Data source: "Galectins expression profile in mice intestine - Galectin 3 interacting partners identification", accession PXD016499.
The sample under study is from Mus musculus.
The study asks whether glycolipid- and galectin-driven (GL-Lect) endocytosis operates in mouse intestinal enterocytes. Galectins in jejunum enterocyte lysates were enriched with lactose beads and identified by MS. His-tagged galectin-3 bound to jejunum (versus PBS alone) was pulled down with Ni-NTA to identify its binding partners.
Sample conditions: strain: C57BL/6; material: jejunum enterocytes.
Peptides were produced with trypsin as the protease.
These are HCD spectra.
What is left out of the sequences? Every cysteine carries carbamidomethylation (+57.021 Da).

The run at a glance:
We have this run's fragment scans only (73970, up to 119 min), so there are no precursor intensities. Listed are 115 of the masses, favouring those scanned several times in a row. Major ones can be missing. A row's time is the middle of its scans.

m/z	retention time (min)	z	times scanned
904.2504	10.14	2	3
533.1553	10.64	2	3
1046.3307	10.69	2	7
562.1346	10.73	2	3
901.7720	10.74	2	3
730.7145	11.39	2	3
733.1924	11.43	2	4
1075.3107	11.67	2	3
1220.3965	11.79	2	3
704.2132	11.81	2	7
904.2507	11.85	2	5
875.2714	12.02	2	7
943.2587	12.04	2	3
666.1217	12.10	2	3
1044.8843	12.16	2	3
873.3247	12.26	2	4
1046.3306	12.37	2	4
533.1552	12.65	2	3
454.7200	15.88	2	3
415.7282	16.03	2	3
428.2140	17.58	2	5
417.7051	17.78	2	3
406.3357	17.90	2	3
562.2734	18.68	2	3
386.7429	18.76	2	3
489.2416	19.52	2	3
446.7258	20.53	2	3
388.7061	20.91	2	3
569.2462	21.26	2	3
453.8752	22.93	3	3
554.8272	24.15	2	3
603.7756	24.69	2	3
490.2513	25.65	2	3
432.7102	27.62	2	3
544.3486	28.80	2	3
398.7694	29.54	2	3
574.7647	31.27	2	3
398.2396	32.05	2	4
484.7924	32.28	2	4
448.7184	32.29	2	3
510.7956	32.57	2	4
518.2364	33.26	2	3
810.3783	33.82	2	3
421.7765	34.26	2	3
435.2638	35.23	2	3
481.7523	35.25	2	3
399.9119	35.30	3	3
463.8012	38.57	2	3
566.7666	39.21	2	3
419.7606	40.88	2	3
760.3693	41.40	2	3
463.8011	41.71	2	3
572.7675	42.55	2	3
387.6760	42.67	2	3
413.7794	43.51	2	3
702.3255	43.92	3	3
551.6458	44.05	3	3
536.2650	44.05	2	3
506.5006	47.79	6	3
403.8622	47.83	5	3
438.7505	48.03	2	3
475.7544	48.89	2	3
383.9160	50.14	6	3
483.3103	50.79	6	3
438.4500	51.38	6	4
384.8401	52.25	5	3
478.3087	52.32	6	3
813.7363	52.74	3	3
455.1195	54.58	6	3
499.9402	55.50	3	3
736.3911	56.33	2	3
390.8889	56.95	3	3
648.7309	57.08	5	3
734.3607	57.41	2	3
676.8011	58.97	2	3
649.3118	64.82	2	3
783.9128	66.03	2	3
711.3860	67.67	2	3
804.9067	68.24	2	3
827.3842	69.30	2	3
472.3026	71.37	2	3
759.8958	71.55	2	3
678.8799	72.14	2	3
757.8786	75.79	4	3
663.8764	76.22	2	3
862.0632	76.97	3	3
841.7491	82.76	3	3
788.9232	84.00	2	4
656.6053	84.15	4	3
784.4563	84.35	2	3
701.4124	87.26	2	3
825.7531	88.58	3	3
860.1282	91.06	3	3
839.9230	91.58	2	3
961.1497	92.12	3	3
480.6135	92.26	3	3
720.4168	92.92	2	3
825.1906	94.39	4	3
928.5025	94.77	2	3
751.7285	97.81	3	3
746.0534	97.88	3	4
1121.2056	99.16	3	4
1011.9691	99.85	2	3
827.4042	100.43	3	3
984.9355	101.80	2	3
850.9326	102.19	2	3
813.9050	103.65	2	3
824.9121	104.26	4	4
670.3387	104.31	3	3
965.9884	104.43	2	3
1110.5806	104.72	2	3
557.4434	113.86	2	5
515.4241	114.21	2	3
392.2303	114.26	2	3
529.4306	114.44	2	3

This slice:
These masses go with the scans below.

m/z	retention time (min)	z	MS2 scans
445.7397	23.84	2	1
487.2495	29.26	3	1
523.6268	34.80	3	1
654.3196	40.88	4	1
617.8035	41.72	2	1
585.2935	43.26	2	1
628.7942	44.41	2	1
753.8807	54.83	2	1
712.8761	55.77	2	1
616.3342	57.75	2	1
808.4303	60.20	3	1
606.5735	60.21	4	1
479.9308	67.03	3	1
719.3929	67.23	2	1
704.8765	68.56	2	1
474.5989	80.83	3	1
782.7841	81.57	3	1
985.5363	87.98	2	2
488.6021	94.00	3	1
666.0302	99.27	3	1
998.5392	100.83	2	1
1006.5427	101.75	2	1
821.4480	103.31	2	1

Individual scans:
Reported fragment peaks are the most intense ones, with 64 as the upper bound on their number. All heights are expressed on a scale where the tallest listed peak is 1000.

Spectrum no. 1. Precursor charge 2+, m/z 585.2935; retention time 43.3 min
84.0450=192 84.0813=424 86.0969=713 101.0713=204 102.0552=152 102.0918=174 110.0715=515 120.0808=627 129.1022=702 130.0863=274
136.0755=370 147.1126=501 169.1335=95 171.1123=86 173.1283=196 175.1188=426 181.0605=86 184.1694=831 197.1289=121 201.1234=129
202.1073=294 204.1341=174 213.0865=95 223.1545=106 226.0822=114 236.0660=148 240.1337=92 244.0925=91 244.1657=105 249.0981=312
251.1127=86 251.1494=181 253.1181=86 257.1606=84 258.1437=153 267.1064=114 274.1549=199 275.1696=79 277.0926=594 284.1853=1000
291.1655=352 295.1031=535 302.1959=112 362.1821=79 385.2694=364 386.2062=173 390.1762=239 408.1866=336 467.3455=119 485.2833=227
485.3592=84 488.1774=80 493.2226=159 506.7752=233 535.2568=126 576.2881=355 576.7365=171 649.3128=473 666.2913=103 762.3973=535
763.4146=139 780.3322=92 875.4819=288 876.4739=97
Best candidate: YKYHGICTK
Conf.: 90%
Ions assigned:
mz,ion
147.1126,y1
408.1866,y3
649.3128,b5
762.3973,b6
129.1022,y1-H2O
130.0863,y1-NH3
390.1762,y3-H2O
274.1549,b2-H2O
576.2881,parent-H2O 2+
84.0813,K-NH3 immonium
86.0969,L/I immonium
110.0715,H immonium
136.0755,Y immonium

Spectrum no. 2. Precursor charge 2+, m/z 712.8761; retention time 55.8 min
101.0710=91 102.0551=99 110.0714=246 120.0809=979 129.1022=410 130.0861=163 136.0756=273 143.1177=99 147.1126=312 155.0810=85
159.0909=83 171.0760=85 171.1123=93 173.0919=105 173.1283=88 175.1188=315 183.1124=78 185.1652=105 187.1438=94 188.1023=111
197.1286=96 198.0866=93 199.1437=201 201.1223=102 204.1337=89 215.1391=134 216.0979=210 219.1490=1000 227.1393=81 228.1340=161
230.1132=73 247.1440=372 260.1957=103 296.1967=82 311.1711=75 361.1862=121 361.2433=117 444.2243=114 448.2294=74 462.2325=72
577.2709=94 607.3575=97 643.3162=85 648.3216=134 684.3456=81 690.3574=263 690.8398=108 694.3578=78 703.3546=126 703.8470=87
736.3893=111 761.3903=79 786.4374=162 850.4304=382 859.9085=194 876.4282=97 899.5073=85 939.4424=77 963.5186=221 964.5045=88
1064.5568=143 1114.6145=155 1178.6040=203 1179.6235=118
Best candidate: FVNTLNEM[Oxidation]VTIK
Conf.: 99%
Ions assigned:
mz,ion
147.1126,y1
260.1957,y2
361.2433,y3
736.3893,y6
850.4304,y7
963.5186,y8
1064.5568,y9
1178.6040,y10
247.1440,b2
361.1862,b3
462.2325,b4
129.1022,y1-H2O
130.0861,y1-NH3
786.4374,y7-CH4SO
1114.6145,y10-CH4SO
444.2243,b4-H2O
219.1490,a2
173.1283,internal VT-CO
183.1124,internal VT-H2O
187.1438,internal TL-CO
188.1023,internal NT-CO
197.1286,internal TL-H2O
198.0866,internal NT-H2O
201.1223,internal VT
215.1391,internal TL
216.0979,internal NT
228.1340,internal LN
102.0551,E immonium
120.0809,F immonium

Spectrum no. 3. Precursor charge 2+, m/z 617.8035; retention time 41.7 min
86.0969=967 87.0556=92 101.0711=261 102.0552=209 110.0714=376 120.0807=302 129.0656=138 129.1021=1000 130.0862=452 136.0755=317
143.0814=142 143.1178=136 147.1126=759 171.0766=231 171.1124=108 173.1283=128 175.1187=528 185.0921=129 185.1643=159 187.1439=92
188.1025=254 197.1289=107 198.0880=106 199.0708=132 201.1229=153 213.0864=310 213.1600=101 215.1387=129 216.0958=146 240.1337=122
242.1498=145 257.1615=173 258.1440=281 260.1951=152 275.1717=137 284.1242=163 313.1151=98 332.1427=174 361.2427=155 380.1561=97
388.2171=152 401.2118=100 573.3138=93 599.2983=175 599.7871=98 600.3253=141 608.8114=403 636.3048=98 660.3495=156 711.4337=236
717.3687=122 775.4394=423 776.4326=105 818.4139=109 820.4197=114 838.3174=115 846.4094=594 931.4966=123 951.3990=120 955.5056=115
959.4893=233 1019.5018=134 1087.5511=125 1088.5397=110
Best candidate: NTDEPM[Oxidation]GITLK
Conf.: 70%
Ions assigned:
mz,ion
147.1126,y1
260.1951,y2
361.2427,y3
775.4394,y7
388.2171,y7 2+
1019.5018,y9
216.0958,b2
129.1021,y1-H2O
130.0862,y1-NH3
711.4337,y7-CH4SO
955.5056,y9-CH4SO
198.0880,b2-H2O
199.0708,b2-NH3
313.1151,b3-H2O
87.0556,a1
188.1025,a2
86.0969,L/I immonium
102.0552,E immonium

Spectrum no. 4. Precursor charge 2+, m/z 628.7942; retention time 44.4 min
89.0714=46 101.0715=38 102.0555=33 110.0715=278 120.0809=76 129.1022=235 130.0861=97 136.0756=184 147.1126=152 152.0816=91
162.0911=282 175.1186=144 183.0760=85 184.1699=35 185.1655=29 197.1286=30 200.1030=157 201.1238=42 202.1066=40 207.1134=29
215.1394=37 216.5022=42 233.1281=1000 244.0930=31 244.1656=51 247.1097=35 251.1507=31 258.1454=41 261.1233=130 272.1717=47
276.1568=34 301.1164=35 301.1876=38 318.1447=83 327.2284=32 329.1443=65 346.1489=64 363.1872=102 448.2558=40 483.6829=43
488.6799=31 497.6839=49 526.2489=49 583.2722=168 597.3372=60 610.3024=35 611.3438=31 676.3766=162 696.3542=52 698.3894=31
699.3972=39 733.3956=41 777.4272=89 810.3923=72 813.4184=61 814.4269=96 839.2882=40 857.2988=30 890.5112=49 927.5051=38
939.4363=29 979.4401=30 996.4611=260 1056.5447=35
Best candidate: [Delta:H(2)C(2)]-AYGENIGYSEK
Conf.: 75%
Ions assigned:
mz,ion
147.1126,y1
276.1568,y2
363.1872,y3
526.2489,y4
583.2722,y5
696.3542,y6
810.3923,y7
939.4363,y8
996.4611,y9
261.1233,b2
318.1447,b3
129.1022,y1-H2O
130.0861,y1-NH3
258.1454,y2-H2O
979.4401,y9-NH3
233.1281,a2
244.0930,internal EN
301.1164,internal GEN
102.0555,E immonium
136.0756,Y immonium

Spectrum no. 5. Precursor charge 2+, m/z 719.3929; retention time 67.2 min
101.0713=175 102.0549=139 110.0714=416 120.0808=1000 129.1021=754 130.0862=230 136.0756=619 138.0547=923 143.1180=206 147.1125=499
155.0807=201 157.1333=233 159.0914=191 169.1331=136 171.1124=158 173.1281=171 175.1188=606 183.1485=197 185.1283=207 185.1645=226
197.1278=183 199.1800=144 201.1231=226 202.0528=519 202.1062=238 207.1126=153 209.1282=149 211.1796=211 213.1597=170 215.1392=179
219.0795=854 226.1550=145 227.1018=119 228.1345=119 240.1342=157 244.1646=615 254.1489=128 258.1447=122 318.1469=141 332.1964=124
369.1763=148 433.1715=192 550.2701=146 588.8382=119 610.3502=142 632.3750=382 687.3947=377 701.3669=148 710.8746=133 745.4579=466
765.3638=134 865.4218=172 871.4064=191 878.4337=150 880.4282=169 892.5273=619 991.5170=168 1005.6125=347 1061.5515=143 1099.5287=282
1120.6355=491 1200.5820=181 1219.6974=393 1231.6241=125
Best candidate: AM[Oxidation]VDLFLSELRK
Conf.: 99%
Ions assigned:
mz,ion
147.1125,y1
632.3750,y5
745.4579,y6
892.5273,y7
1005.6125,y8
1120.6355,y9
1219.6974,y10
610.3502,y10 2+
219.0795,b2
318.1469,b3
433.1715,b4
129.1021,y1-H2O
130.0862,y1-NH3
155.0807,b2-CH4SO
254.1489,b3-CH4SO
369.1763,b4-CH4SO
687.3947,parent-CH4SO 2+
710.8746,parent-NH3 2+
102.0549,E immonium
120.0808,F immonium

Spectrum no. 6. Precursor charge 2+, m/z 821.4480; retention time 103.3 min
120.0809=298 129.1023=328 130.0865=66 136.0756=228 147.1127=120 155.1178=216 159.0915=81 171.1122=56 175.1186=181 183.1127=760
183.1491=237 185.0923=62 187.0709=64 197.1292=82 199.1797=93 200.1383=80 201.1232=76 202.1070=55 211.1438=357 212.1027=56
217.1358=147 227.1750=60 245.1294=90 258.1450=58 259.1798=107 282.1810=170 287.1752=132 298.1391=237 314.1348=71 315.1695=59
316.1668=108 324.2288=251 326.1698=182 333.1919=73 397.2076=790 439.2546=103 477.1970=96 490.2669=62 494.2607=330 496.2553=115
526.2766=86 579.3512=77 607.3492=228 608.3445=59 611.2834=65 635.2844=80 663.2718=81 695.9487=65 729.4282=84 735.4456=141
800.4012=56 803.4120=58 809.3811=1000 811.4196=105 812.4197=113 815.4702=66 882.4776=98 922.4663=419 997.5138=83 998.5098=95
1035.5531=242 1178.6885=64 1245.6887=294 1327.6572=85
Best candidate: [Delta:H(2)C(2)]-VGVDPLIIPTDYWK
Conf.: 90%
Ions assigned:
mz,ion
147.1127,y1
333.1919,y2
496.2553,y3
611.2834,y4
809.3811,y6
922.4663,y7
1035.5531,y8
1245.6887,y10
183.1127,b2
282.1810,b3
397.2076,b4
494.2607,b5
607.3492,b6
129.1023,y1-H2O
130.0865,y1-NH3
316.1668,y2-NH3
155.1178,a2
579.3512,a6
183.1491,internal PL-CO
199.1797,internal LI-CO
211.1438,internal PL
227.1750,internal LI
314.1348,internal PTD
324.2288,internal PLI
326.1698,internal DPL
439.2546,internal DPLI
477.1970,internal PTDY
136.0756,Y immonium
159.0915,W immonium

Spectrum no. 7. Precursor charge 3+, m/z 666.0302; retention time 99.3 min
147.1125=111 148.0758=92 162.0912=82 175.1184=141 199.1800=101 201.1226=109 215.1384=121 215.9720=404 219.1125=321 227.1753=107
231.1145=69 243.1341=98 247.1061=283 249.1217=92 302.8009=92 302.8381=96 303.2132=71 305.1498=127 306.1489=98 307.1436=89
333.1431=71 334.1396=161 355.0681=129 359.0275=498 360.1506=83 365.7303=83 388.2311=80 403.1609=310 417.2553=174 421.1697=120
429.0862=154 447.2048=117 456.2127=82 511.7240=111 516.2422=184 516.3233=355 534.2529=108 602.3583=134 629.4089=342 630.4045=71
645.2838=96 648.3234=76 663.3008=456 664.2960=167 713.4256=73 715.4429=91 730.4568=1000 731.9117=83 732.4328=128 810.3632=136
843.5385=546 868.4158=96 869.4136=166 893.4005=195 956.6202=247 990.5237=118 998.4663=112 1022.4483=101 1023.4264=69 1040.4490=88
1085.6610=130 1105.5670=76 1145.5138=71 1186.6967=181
Best candidate: [Delta:H(2)C(2)]-YGSSLEFTELLTLVNRK
Conf.: 90%
Ions assigned:
mz,ion
147.1125,y1
303.2132,y2
417.2553,y3
516.3233,y4
629.4089,y5
730.4568,y6
365.7303,y6 2+
843.5385,y7
956.6202,y8
1085.6610,y9
1186.6967,y10
731.9117,y12 2+
247.1061,b2
334.1396,b3
421.1697,b4
534.2529,b5
663.3008,b6
810.3632,b7
1040.4490,b9
713.4256,y6-NH3
403.1609,b4-H2O
516.2422,b5-H2O
645.2838,b6-H2O
893.4005,b8-H2O
1022.4483,b9-H2O
162.0912,a1
219.1125,a2
199.1800,internal LL-CO
201.1226,internal SL
215.1384,internal LT
227.1753,internal LL
243.1341,internal LE
249.1217,internal FT

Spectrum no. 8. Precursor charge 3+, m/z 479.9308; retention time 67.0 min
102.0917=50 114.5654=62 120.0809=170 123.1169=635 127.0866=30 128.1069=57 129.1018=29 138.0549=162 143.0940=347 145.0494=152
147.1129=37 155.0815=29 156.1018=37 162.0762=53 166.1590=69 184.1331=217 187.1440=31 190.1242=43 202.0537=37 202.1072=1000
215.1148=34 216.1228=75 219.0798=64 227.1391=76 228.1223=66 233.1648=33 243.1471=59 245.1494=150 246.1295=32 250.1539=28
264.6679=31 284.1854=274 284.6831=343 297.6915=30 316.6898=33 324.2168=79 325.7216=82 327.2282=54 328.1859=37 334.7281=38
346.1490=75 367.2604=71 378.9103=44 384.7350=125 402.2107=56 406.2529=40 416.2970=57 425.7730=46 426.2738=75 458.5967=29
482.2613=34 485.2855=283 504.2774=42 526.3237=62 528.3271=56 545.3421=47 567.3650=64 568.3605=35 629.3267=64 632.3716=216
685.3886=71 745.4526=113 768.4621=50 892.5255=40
The same neutral mass as scan 5, at another charge and at about the same time. The peaks in common include that scan's b2, y1, y5, y6 and y7.
Best candidate: AM[Oxidation]VDLFLSELRK
Conf.: 90%
Ions assigned:
mz,ion
147.1129,y1
416.2970,y3
545.3421,y4
632.3716,y5
316.6898,y5 2+
745.4526,y6
892.5255,y7
219.0798,b2
129.1018,y1-H2O
155.0815,b2-CH4SO
482.2613,b5-CH4SO
629.3267,b6-CH4SO
458.5967,parent-CH4SO 3+
120.0809,F immonium

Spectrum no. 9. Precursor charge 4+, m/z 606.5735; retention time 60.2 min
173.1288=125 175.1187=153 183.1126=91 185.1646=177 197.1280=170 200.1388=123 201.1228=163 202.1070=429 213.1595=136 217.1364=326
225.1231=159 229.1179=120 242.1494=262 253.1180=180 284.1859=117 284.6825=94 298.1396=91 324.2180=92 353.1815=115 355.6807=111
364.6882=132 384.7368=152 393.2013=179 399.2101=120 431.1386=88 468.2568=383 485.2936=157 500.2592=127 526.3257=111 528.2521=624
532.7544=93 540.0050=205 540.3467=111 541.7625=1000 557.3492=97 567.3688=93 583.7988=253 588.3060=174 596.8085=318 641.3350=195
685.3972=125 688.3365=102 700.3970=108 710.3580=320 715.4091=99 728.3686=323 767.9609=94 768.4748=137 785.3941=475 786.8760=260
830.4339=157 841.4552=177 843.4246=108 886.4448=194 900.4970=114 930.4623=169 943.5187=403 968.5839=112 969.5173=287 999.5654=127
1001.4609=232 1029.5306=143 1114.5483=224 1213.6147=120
Best candidate: RGGQEISLQIQVLDTPGYPHSK
Conf.: 99%
Ions assigned:
mz,ion
468.2568,y4
688.3365,y6
785.3941,y7
393.2013,y7 2+
886.4448,y8
1001.4609,y9
1114.5483,y10
1213.6147,y11
399.2101,b4
528.2521,b5
641.3350,b6
728.3686,b7
364.6882,b7 2+
841.4552,b8
969.5173,b9
710.3580,b7-H2O
355.6807,b7-H2O 2+
500.2592,a5

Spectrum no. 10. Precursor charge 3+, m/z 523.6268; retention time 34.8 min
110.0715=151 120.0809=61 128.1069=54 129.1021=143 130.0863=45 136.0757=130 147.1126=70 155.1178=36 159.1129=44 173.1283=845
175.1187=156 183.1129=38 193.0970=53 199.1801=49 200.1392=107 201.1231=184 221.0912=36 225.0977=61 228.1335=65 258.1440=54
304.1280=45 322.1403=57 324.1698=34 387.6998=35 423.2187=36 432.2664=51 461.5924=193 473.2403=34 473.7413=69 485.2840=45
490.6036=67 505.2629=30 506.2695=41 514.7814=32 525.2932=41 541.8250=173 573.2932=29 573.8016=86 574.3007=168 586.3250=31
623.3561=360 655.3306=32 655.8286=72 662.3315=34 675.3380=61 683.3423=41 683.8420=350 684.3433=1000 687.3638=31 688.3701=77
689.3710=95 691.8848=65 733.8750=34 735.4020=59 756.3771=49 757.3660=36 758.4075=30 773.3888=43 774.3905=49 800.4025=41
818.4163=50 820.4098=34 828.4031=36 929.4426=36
Best candidate: VSHYIINSLPNRR
Conf.: 99%
Ions assigned:
mz,ion
175.1187,y1
485.2840,y8 2+
541.8250,y9 2+
623.3561,y10 2+
691.8848,y11 2+
461.5924,y11 3+
735.4020,y12 2+
490.6036,y12 3+
324.1698,b3
525.2932,y4-NH3
689.3710,b12-NH3 2+
159.1129,a2
110.0715,H immonium
136.0757,Y immonium

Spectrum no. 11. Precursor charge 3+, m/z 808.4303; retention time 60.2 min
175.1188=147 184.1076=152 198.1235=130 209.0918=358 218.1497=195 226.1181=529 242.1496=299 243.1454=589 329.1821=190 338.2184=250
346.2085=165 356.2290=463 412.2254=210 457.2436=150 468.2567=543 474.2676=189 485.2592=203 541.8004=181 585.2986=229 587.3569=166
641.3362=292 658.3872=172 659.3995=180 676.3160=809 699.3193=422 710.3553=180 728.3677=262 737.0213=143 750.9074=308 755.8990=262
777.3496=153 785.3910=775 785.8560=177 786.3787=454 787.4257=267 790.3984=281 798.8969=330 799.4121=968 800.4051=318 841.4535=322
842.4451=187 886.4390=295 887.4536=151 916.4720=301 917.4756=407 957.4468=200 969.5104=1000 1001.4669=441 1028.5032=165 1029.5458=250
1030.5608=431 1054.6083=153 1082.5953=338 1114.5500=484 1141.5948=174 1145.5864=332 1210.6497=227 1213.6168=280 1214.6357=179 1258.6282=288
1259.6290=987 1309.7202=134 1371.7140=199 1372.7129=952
Same neutral mass as scan 9, at another charge and at about the same time. Recurring here: that scan's b8, b9, y4, y7, y8, y9, y10 and y11.
Best candidate: RGGQEISLQIQVLDTPGYPHSK
Conf.: 99%
Ions assigned:
mz,ion
468.2567,y4
785.3910,y7
886.4390,y8
1001.4669,y9
1114.5500,y10
1213.6168,y11
641.3362,b6
728.3677,b7
841.4535,b8
969.5104,b9
485.2592,b9 2+
1082.5953,b10
541.8004,b10 2+
1210.6497,b11
1309.7202,b12
226.1181,y4-NH3 2+
710.3553,b7-H2O
412.2254,b8-H2O 2+
329.1821,internal SLQ

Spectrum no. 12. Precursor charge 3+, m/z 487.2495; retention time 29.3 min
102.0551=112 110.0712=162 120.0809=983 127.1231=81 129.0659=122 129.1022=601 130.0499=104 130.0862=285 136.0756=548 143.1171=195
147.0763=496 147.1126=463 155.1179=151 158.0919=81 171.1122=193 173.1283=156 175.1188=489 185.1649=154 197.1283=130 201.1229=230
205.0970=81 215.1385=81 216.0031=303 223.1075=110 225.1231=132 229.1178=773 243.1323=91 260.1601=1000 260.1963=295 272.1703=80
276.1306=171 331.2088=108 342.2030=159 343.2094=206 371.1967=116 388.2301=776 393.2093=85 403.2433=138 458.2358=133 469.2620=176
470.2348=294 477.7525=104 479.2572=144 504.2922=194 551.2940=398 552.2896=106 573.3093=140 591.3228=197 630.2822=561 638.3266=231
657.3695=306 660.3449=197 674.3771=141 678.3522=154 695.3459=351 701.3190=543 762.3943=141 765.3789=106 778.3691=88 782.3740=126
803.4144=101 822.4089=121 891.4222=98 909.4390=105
Best candidate: RFVTSSSGSYGGVR
Conf.: 99%
Ions assigned:
mz,ion
175.1188,y1
331.2088,y3
388.2301,y4
551.2940,y5
638.3266,y6
695.3459,y7
782.3740,y8
403.2433,b3
504.2922,b4
591.3228,b5
678.3522,b6
765.3789,b7
822.4089,b8
909.4390,b9
158.0919,y1-NH3
573.3093,b5-H2O
660.3449,b6-H2O
891.4222,b9-H2O
120.0809,F immonium
136.0756,Y immonium

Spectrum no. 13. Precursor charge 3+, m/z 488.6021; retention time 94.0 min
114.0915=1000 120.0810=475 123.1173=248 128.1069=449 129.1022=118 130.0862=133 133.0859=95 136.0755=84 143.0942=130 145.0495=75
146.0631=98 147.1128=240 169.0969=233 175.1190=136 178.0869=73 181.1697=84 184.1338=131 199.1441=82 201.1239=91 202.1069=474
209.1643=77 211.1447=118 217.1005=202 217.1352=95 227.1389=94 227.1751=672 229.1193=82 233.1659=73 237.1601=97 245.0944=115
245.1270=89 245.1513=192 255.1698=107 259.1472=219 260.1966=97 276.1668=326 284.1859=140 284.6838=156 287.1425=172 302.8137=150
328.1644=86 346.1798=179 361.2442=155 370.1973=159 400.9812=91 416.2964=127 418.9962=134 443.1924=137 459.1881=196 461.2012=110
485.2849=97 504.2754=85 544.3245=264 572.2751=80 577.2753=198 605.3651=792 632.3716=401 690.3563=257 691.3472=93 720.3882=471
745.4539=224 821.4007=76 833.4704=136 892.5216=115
Compared with scan 5, this peptide measures about 26.01 Da heavier. Shared peaks include scan 5's y1, y5, y6 and y7. Shifted by that mass: that scan's b2 to 245.0944, b4 to 459.1881.
Best candidate: [Acetyl]-AMVDLFLSELRK
Conf.: 85%
Ions assigned:
mz,ion
147.1128,y1
416.2964,y3
632.3716,y5
745.4539,y6
892.5216,y7
245.0944,b2
459.1881,b4
572.2751,b5
129.1022,y1-H2O
130.0862,y1-NH3
217.1005,a2
120.0810,F immonium

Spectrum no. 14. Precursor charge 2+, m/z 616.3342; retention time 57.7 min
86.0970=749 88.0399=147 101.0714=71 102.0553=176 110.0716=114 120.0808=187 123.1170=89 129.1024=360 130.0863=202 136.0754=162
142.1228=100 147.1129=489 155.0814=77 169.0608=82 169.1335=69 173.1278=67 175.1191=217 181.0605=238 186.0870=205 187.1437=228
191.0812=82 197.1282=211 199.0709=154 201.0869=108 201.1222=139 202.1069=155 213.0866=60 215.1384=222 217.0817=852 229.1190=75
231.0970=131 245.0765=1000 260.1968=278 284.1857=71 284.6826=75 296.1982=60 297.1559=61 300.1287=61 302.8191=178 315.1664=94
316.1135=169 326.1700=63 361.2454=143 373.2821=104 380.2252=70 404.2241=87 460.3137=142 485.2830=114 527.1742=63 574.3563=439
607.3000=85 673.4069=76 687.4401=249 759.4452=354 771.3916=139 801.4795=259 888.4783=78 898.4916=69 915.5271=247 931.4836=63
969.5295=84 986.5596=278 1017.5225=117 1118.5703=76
Best candidate: ITEEPMGITLK
Conf.: 99%
Ions assigned:
mz,ion
147.1129,y1
260.1968,y2
361.2454,y3
759.4452,y7
380.2252,y7 2+
888.4783,y8
1017.5225,y9
1118.5703,y10
215.1384,b2
129.1024,y1-H2O
130.0863,y1-NH3
197.1282,b2-H2O
326.1700,b3-H2O
187.1437,a2
86.0970,L/I immonium
102.0553,E immonium

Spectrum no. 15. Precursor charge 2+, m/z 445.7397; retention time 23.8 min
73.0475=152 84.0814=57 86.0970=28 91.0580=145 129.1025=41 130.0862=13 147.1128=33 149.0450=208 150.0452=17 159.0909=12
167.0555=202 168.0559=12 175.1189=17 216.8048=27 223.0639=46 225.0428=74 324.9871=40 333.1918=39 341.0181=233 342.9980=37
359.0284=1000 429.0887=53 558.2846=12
Best candidate: KGISGDWK
Conf.: 90%
Ions assigned:
mz,ion
147.1128,y1
333.1918,y2
558.2846,b6
129.1025,y1-H2O
130.0862,y1-NH3
84.0814,K-NH3 immonium
86.0970,L/I immonium
159.0909,W immonium

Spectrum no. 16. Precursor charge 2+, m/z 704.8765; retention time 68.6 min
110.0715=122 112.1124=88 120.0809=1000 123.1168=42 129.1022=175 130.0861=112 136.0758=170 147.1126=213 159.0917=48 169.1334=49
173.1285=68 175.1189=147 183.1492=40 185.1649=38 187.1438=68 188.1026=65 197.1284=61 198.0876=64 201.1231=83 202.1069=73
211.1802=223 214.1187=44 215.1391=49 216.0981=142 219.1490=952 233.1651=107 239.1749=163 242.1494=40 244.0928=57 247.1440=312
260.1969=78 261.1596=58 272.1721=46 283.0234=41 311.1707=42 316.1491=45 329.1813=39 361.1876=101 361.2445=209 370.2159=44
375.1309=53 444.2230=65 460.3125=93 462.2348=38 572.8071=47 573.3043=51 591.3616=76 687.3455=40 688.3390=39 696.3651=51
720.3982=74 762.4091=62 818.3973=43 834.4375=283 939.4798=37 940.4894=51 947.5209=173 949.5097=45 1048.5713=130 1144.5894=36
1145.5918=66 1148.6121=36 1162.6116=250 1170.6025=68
Compared with scan 2, the neutral mass is about 16.00 Da lighter. Shared peaks include that scan's b2, b3, b4, y1, y2 and y3. Moved by the same mass: that scan's y6 to 720.3982, y7 to 834.4375, y8 to 947.5209, y9 to 1048.5713, y10 to 1162.6116.
Best candidate: FVNTLNEMVTIK
Conf.: 99%
Ions assigned:
mz,ion
147.1126,y1
260.1969,y2
361.2445,y3
460.3125,y4
720.3982,y6
834.4375,y7
947.5209,y8
1048.5713,y9
1162.6116,y10
247.1440,b2
361.1876,b3
462.2348,b4
818.3973,b7
129.1022,y1-H2O
130.0861,y1-NH3
1145.5918,y10-NH3
572.8071,y10-H2O 2+
444.2230,b4-H2O
219.1490,a2
696.3651,parent-NH3 2+
173.1285,internal VT-CO
187.1438,internal TL-CO
188.1026,internal NT-CO
197.1284,internal TL-H2O
198.0876,internal NT-H2O
201.1231,internal VT
214.1187,internal VN
215.1391,internal TL
216.0981,internal NT
244.0928,internal NE
311.1707,internal NTL-H2O
329.1813,internal NTL
375.1309,internal NEM
120.0809,F immonium
573.3043,y10-H2O 2+ M+1

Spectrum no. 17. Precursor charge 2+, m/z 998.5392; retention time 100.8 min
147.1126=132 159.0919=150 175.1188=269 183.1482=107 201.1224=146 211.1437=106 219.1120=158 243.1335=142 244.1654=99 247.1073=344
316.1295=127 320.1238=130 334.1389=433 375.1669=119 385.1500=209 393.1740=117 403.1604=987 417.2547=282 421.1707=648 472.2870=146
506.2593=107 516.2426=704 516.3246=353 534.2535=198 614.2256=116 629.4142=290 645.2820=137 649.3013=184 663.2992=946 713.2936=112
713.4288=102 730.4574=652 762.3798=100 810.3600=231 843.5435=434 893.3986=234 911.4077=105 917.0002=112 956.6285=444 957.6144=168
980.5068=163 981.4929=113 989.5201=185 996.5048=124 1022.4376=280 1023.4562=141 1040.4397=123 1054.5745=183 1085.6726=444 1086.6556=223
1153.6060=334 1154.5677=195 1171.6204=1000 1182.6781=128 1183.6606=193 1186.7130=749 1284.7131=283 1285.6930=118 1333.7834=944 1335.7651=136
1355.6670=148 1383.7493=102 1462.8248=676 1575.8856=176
The same neutral mass as scan 7, at another charge, but 2 min later. The peaks in common include that scan's y3, y4, y5, y6, y7, y8, y9 and y10.
Best candidate: [Delta:H(2)C(2)]-YGSSLEFTELLTLVNRK
Conf.: 90%
Ions assigned:
mz,ion
147.1126,y1
417.2547,y3
516.3246,y4
629.4142,y5
730.4574,y6
843.5435,y7
956.6285,y8
1085.6726,y9
1186.7130,y10
1333.7834,y11
1462.8248,y12
1575.8856,y13
247.1073,b2
334.1389,b3
421.1707,b4
534.2535,b5
663.2992,b6
810.3600,b7
911.4077,b8
1040.4397,b9
713.4288,y6-NH3
316.1295,b3-H2O
403.1604,b4-H2O
516.2426,b5-H2O
645.2820,b6-H2O
893.3986,b8-H2O
1022.4376,b9-H2O
219.1120,a2
393.1740,a4
506.2593,a5
989.5201,parent-H2O 2+
201.1224,internal SL
243.1335,internal LE

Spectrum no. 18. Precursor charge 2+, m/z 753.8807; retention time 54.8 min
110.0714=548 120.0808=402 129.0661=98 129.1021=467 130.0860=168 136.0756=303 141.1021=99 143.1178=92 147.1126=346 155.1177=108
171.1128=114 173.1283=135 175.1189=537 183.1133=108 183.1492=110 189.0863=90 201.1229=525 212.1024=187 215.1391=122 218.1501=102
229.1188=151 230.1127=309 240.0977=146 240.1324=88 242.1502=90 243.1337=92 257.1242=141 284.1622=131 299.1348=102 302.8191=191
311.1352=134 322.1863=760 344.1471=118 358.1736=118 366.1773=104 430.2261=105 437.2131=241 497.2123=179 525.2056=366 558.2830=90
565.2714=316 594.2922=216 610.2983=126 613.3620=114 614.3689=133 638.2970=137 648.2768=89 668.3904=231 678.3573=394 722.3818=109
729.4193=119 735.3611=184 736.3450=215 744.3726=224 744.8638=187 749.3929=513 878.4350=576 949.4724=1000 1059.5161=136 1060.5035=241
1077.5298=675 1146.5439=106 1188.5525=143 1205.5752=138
Best candidate: ISTQQAEALQDFR
Conf.: 99%
Ions assigned:
mz,ion
175.1189,y1
322.1863,y2
437.2131,y3
565.2714,y4
678.3573,y5
749.3929,y6
878.4350,y7
949.4724,y8
1077.5298,y9
201.1229,b2
430.2261,b4
558.2830,b5
1059.5161,y9-H2O
1060.5035,y9-NH3
1188.5525,y10-NH3
594.2922,y10-H2O 2+
183.1133,b2-H2O
284.1622,b3-H2O
173.1283,a2
189.0863,internal ST
212.1024,internal TQ-H2O
230.1127,internal TQ
242.1502,internal LQ
257.1242,internal QQ
358.1736,internal TQQ
120.0808,F immonium

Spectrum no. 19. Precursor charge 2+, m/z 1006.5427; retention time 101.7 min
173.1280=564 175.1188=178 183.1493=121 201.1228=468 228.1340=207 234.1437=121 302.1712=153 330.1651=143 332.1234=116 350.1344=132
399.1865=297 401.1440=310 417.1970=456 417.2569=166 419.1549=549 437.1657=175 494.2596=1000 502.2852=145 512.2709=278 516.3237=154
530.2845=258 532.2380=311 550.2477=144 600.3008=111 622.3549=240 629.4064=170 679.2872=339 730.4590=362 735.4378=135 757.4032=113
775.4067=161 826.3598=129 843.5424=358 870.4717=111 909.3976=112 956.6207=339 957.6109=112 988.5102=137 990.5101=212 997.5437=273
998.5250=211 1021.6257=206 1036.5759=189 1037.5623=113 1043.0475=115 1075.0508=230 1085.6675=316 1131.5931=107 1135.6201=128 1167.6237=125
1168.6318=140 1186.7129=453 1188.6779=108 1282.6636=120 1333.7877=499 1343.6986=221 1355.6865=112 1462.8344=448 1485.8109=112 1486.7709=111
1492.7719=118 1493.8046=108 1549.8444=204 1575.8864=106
Against scan 7, this peptide measures about 16.00 Da heavier. Recurring here: that scan's y3, y4, y5, y6, y7, y8, y9 and y10. Moved by the same mass: scan 7's b3 to 350.1344, b4 to 437.1657, b5 to 550.2477, b6 to 679.2872, b7 to 826.3598.
Best candidate: [Acetyl]-YGSSLEFTELLTLVNRK
Conf.: 90%
Ions assigned:
mz,ion
417.2569,y3
516.3237,y4
629.4064,y5
730.4590,y6
843.5424,y7
956.6207,y8
1085.6675,y9
1186.7129,y10
1333.7877,y11
1462.8344,y12
1575.8864,y13
350.1344,b3
437.1657,b4
550.2477,b5
679.2872,b6
826.3598,b7
332.1234,b3-H2O
419.1549,b4-H2O
532.2380,b5-H2O
909.3976,b8-H2O
997.5437,parent-H2O 2+
330.1651,internal SLE
417.1970,internal SSLE

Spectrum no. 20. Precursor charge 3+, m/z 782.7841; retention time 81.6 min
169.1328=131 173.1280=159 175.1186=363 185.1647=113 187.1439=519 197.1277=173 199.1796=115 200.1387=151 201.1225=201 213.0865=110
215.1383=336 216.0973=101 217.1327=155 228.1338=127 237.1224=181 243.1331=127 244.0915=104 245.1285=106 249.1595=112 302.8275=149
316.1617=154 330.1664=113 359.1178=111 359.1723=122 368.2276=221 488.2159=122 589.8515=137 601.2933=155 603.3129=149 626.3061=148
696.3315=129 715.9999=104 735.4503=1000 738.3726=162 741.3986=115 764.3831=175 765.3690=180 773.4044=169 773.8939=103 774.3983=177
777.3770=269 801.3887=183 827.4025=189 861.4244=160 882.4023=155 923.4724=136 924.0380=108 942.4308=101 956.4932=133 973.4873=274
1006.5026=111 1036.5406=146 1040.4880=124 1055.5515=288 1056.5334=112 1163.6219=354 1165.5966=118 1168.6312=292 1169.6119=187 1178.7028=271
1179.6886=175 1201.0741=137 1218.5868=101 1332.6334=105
Best candidate: TDIAVHTFLGIPFAKPPVGPLR
Conf.: 85%
Ions assigned:
mz,ion
175.1186,y1
735.4503,y7
368.2276,y7 2+
1178.7028,y11
589.8515,y11 2+
924.0380,y17 2+
330.1664,b3
738.3726,b7
1055.5515,b10
1168.6312,b11

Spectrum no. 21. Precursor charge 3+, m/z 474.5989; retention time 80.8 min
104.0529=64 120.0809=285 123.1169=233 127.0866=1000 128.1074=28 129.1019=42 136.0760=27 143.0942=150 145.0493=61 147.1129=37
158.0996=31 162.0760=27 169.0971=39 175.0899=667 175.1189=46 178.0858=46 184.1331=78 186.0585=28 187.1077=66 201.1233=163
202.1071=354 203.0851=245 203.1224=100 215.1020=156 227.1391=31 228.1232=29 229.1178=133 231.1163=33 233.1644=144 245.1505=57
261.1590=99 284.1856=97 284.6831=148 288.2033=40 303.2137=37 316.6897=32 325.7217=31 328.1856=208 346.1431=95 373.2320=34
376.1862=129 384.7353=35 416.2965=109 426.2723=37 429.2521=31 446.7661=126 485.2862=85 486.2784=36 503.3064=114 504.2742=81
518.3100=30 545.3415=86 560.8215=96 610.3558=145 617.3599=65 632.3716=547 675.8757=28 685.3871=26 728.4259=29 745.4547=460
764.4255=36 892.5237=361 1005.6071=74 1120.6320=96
Relative to scan 8, the neutral mass is about 16.00 Da lighter. Recurring here: that scan's y1, y3, y4, y5, y5 2+, y6 and y7. Moved by the same mass: that scan's b2 to 203.0851.
Best candidate: AMVDLFLSELRK
Conf.: 99%
Ions assigned:
mz,ion
147.1129,y1
303.2137,y2
416.2965,y3
545.3415,y4
632.3716,y5
316.6897,y5 2+
745.4547,y6
373.2320,y6 2+
892.5237,y7
446.7661,y7 2+
1005.6071,y8
503.3064,y8 2+
1120.6320,y9
560.8215,y9 2+
610.3558,y10 2+
675.8757,y11 2+
203.0851,b2
129.1019,y1-H2O
728.4259,y6-NH3
175.0899,a2
187.1077,internal VD-CO
201.1233,internal LS
203.1224,internal MV-CO
215.1020,internal VD
229.1178,internal DL
231.1163,internal MV
233.1644,internal LF-CO
261.1590,internal LF
328.1856,internal VDL
346.1431,internal MVD
376.1862,internal DLF
104.0529,M immonium
120.0809,F immonium

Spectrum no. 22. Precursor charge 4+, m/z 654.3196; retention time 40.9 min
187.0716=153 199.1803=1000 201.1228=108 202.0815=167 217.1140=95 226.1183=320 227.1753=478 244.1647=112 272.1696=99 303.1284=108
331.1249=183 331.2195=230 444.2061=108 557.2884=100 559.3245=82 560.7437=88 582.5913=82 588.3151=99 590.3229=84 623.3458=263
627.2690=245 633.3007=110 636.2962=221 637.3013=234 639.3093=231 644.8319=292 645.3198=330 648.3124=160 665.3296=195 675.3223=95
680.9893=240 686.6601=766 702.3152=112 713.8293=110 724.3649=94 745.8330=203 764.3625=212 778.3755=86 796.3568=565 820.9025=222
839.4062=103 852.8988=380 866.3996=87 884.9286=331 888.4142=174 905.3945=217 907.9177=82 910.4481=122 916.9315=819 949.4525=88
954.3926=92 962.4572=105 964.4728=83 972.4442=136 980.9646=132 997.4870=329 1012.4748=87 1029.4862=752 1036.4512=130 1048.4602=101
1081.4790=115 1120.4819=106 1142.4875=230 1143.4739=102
Best candidate: IISGGEPQGALTSTM[Oxidation]THNEDLDRR
Conf.: 90%
Ions assigned:
mz,ion
331.2195,y2
559.3245,y4
702.3152,y11 2+
745.8330,y12 2+
796.3568,y13 2+
852.8988,y14 2+
888.4142,y15 2+
916.9315,y16 2+
980.9646,y17 2+
1029.4862,y18 2+
686.6601,y18 3+
227.1753,b2
557.2884,b6
910.4481,b10
713.8293,y12-CH4SO 2+
764.3625,y13-CH4SO 2+
820.9025,y14-CH4SO 2+
884.9286,y16-CH4SO 2+
907.9177,y16-H2O 2+
972.4442,y17-NH3 2+
997.4870,y18-CH4SO 2+
962.4572,b19-NH3 2+
199.1803,a2
187.0716,internal GE
201.1228,internal IS
202.0815,internal SGG
226.1183,internal PQ
331.1249,internal SGGE

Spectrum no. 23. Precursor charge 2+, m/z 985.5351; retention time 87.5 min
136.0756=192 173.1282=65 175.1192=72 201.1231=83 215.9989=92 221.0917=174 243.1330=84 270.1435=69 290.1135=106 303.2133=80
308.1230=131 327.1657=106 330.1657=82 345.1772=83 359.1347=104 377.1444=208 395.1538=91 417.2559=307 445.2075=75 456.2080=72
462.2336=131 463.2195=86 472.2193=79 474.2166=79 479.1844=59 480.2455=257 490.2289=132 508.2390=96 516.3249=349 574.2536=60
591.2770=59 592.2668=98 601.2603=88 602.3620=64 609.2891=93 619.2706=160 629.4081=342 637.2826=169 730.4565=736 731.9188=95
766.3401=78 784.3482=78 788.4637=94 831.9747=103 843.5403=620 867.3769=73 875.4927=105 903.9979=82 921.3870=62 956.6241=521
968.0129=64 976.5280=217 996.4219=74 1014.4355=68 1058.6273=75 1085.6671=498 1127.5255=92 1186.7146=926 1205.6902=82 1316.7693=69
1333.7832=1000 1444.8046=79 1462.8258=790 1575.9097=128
Against scan 17, this peptide measures about 26.01 Da lighter. Recurring here: scan 17's y6, y7, y8, y9, y10, y11, y12 and y13. Shifted by that mass: scan 17's b3 to 308.1230, b4 to 395.1538, b5 to 508.2390, b6 to 637.2826, b7 to 784.3482.
Best candidate: YGSSLEFTELLTLVNRK
Conf.: 99%
Ions assigned:
mz,ion
303.2133,y2
417.2559,y3
516.3249,y4
629.4081,y5
730.4565,y6
843.5403,y7
956.6241,y8
1085.6671,y9
1186.7146,y10
1333.7832,y11
1462.8258,y12
731.9188,y12 2+
1575.9097,y13
788.4637,y13 2+
831.9747,y14 2+
875.4927,y15 2+
903.9979,y16 2+
221.0917,b2
308.1230,b3
395.1538,b4
508.2390,b5
637.2826,b6
784.3482,b7
1014.4355,b9
1127.5255,b10
1444.8046,y12-H2O
290.1135,b3-H2O
377.1444,b4-H2O
490.2289,b5-H2O
619.2706,b6-H2O
766.3401,b7-H2O
996.4219,b9-H2O
480.2455,a5
609.2891,a6
976.5280,parent-H2O 2+
173.1282,internal SL-CO
201.1231,internal SL
243.1330,internal LE
330.1657,internal SLE
345.1772,internal GSSL
136.0756,Y immonium

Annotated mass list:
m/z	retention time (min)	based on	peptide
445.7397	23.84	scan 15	KGISGDWK
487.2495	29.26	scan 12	RFVTSSSGSYGGVR
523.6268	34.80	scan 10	VSHYIINSLPNRR
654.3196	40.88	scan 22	IISGGEPQGALTSTM[Oxidation]THNEDLDRR
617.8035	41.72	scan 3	NTDEPM[Oxidation]GITLK (uncertain)
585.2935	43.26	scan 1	YKYHGICTK
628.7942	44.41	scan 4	[Delta:H(2)C(2)]-AYGENIGYSEK (uncertain)
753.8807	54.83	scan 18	ISTQQAEALQDFR
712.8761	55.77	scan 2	FVNTLNEM[Oxidation]VTIK
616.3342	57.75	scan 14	ITEEPMGITLK
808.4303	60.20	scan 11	RGGQEISLQIQVLDTPGYPHSK
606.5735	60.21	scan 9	RGGQEISLQIQVLDTPGYPHSK
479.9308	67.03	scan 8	AM[Oxidation]VDLFLSELRK
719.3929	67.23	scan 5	AM[Oxidation]VDLFLSELRK
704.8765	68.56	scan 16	FVNTLNEMVTIK
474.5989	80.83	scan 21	AMVDLFLSELRK
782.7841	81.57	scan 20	TDIAVHTFLGIPFAKPPVGPLR
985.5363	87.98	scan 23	YGSSLEFTELLTLVNRK
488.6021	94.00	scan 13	[Acetyl]-AMVDLFLSELRK
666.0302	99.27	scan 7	[Delta:H(2)C(2)]-YGSSLEFTELLTLVNRK
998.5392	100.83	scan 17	[Delta:H(2)C(2)]-YGSSLEFTELLTLVNRK
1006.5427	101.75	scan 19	[Acetyl]-YGSSLEFTELLTLVNRK
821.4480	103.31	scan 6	[Delta:H(2)C(2)]-VGVDPLIIPTDYWK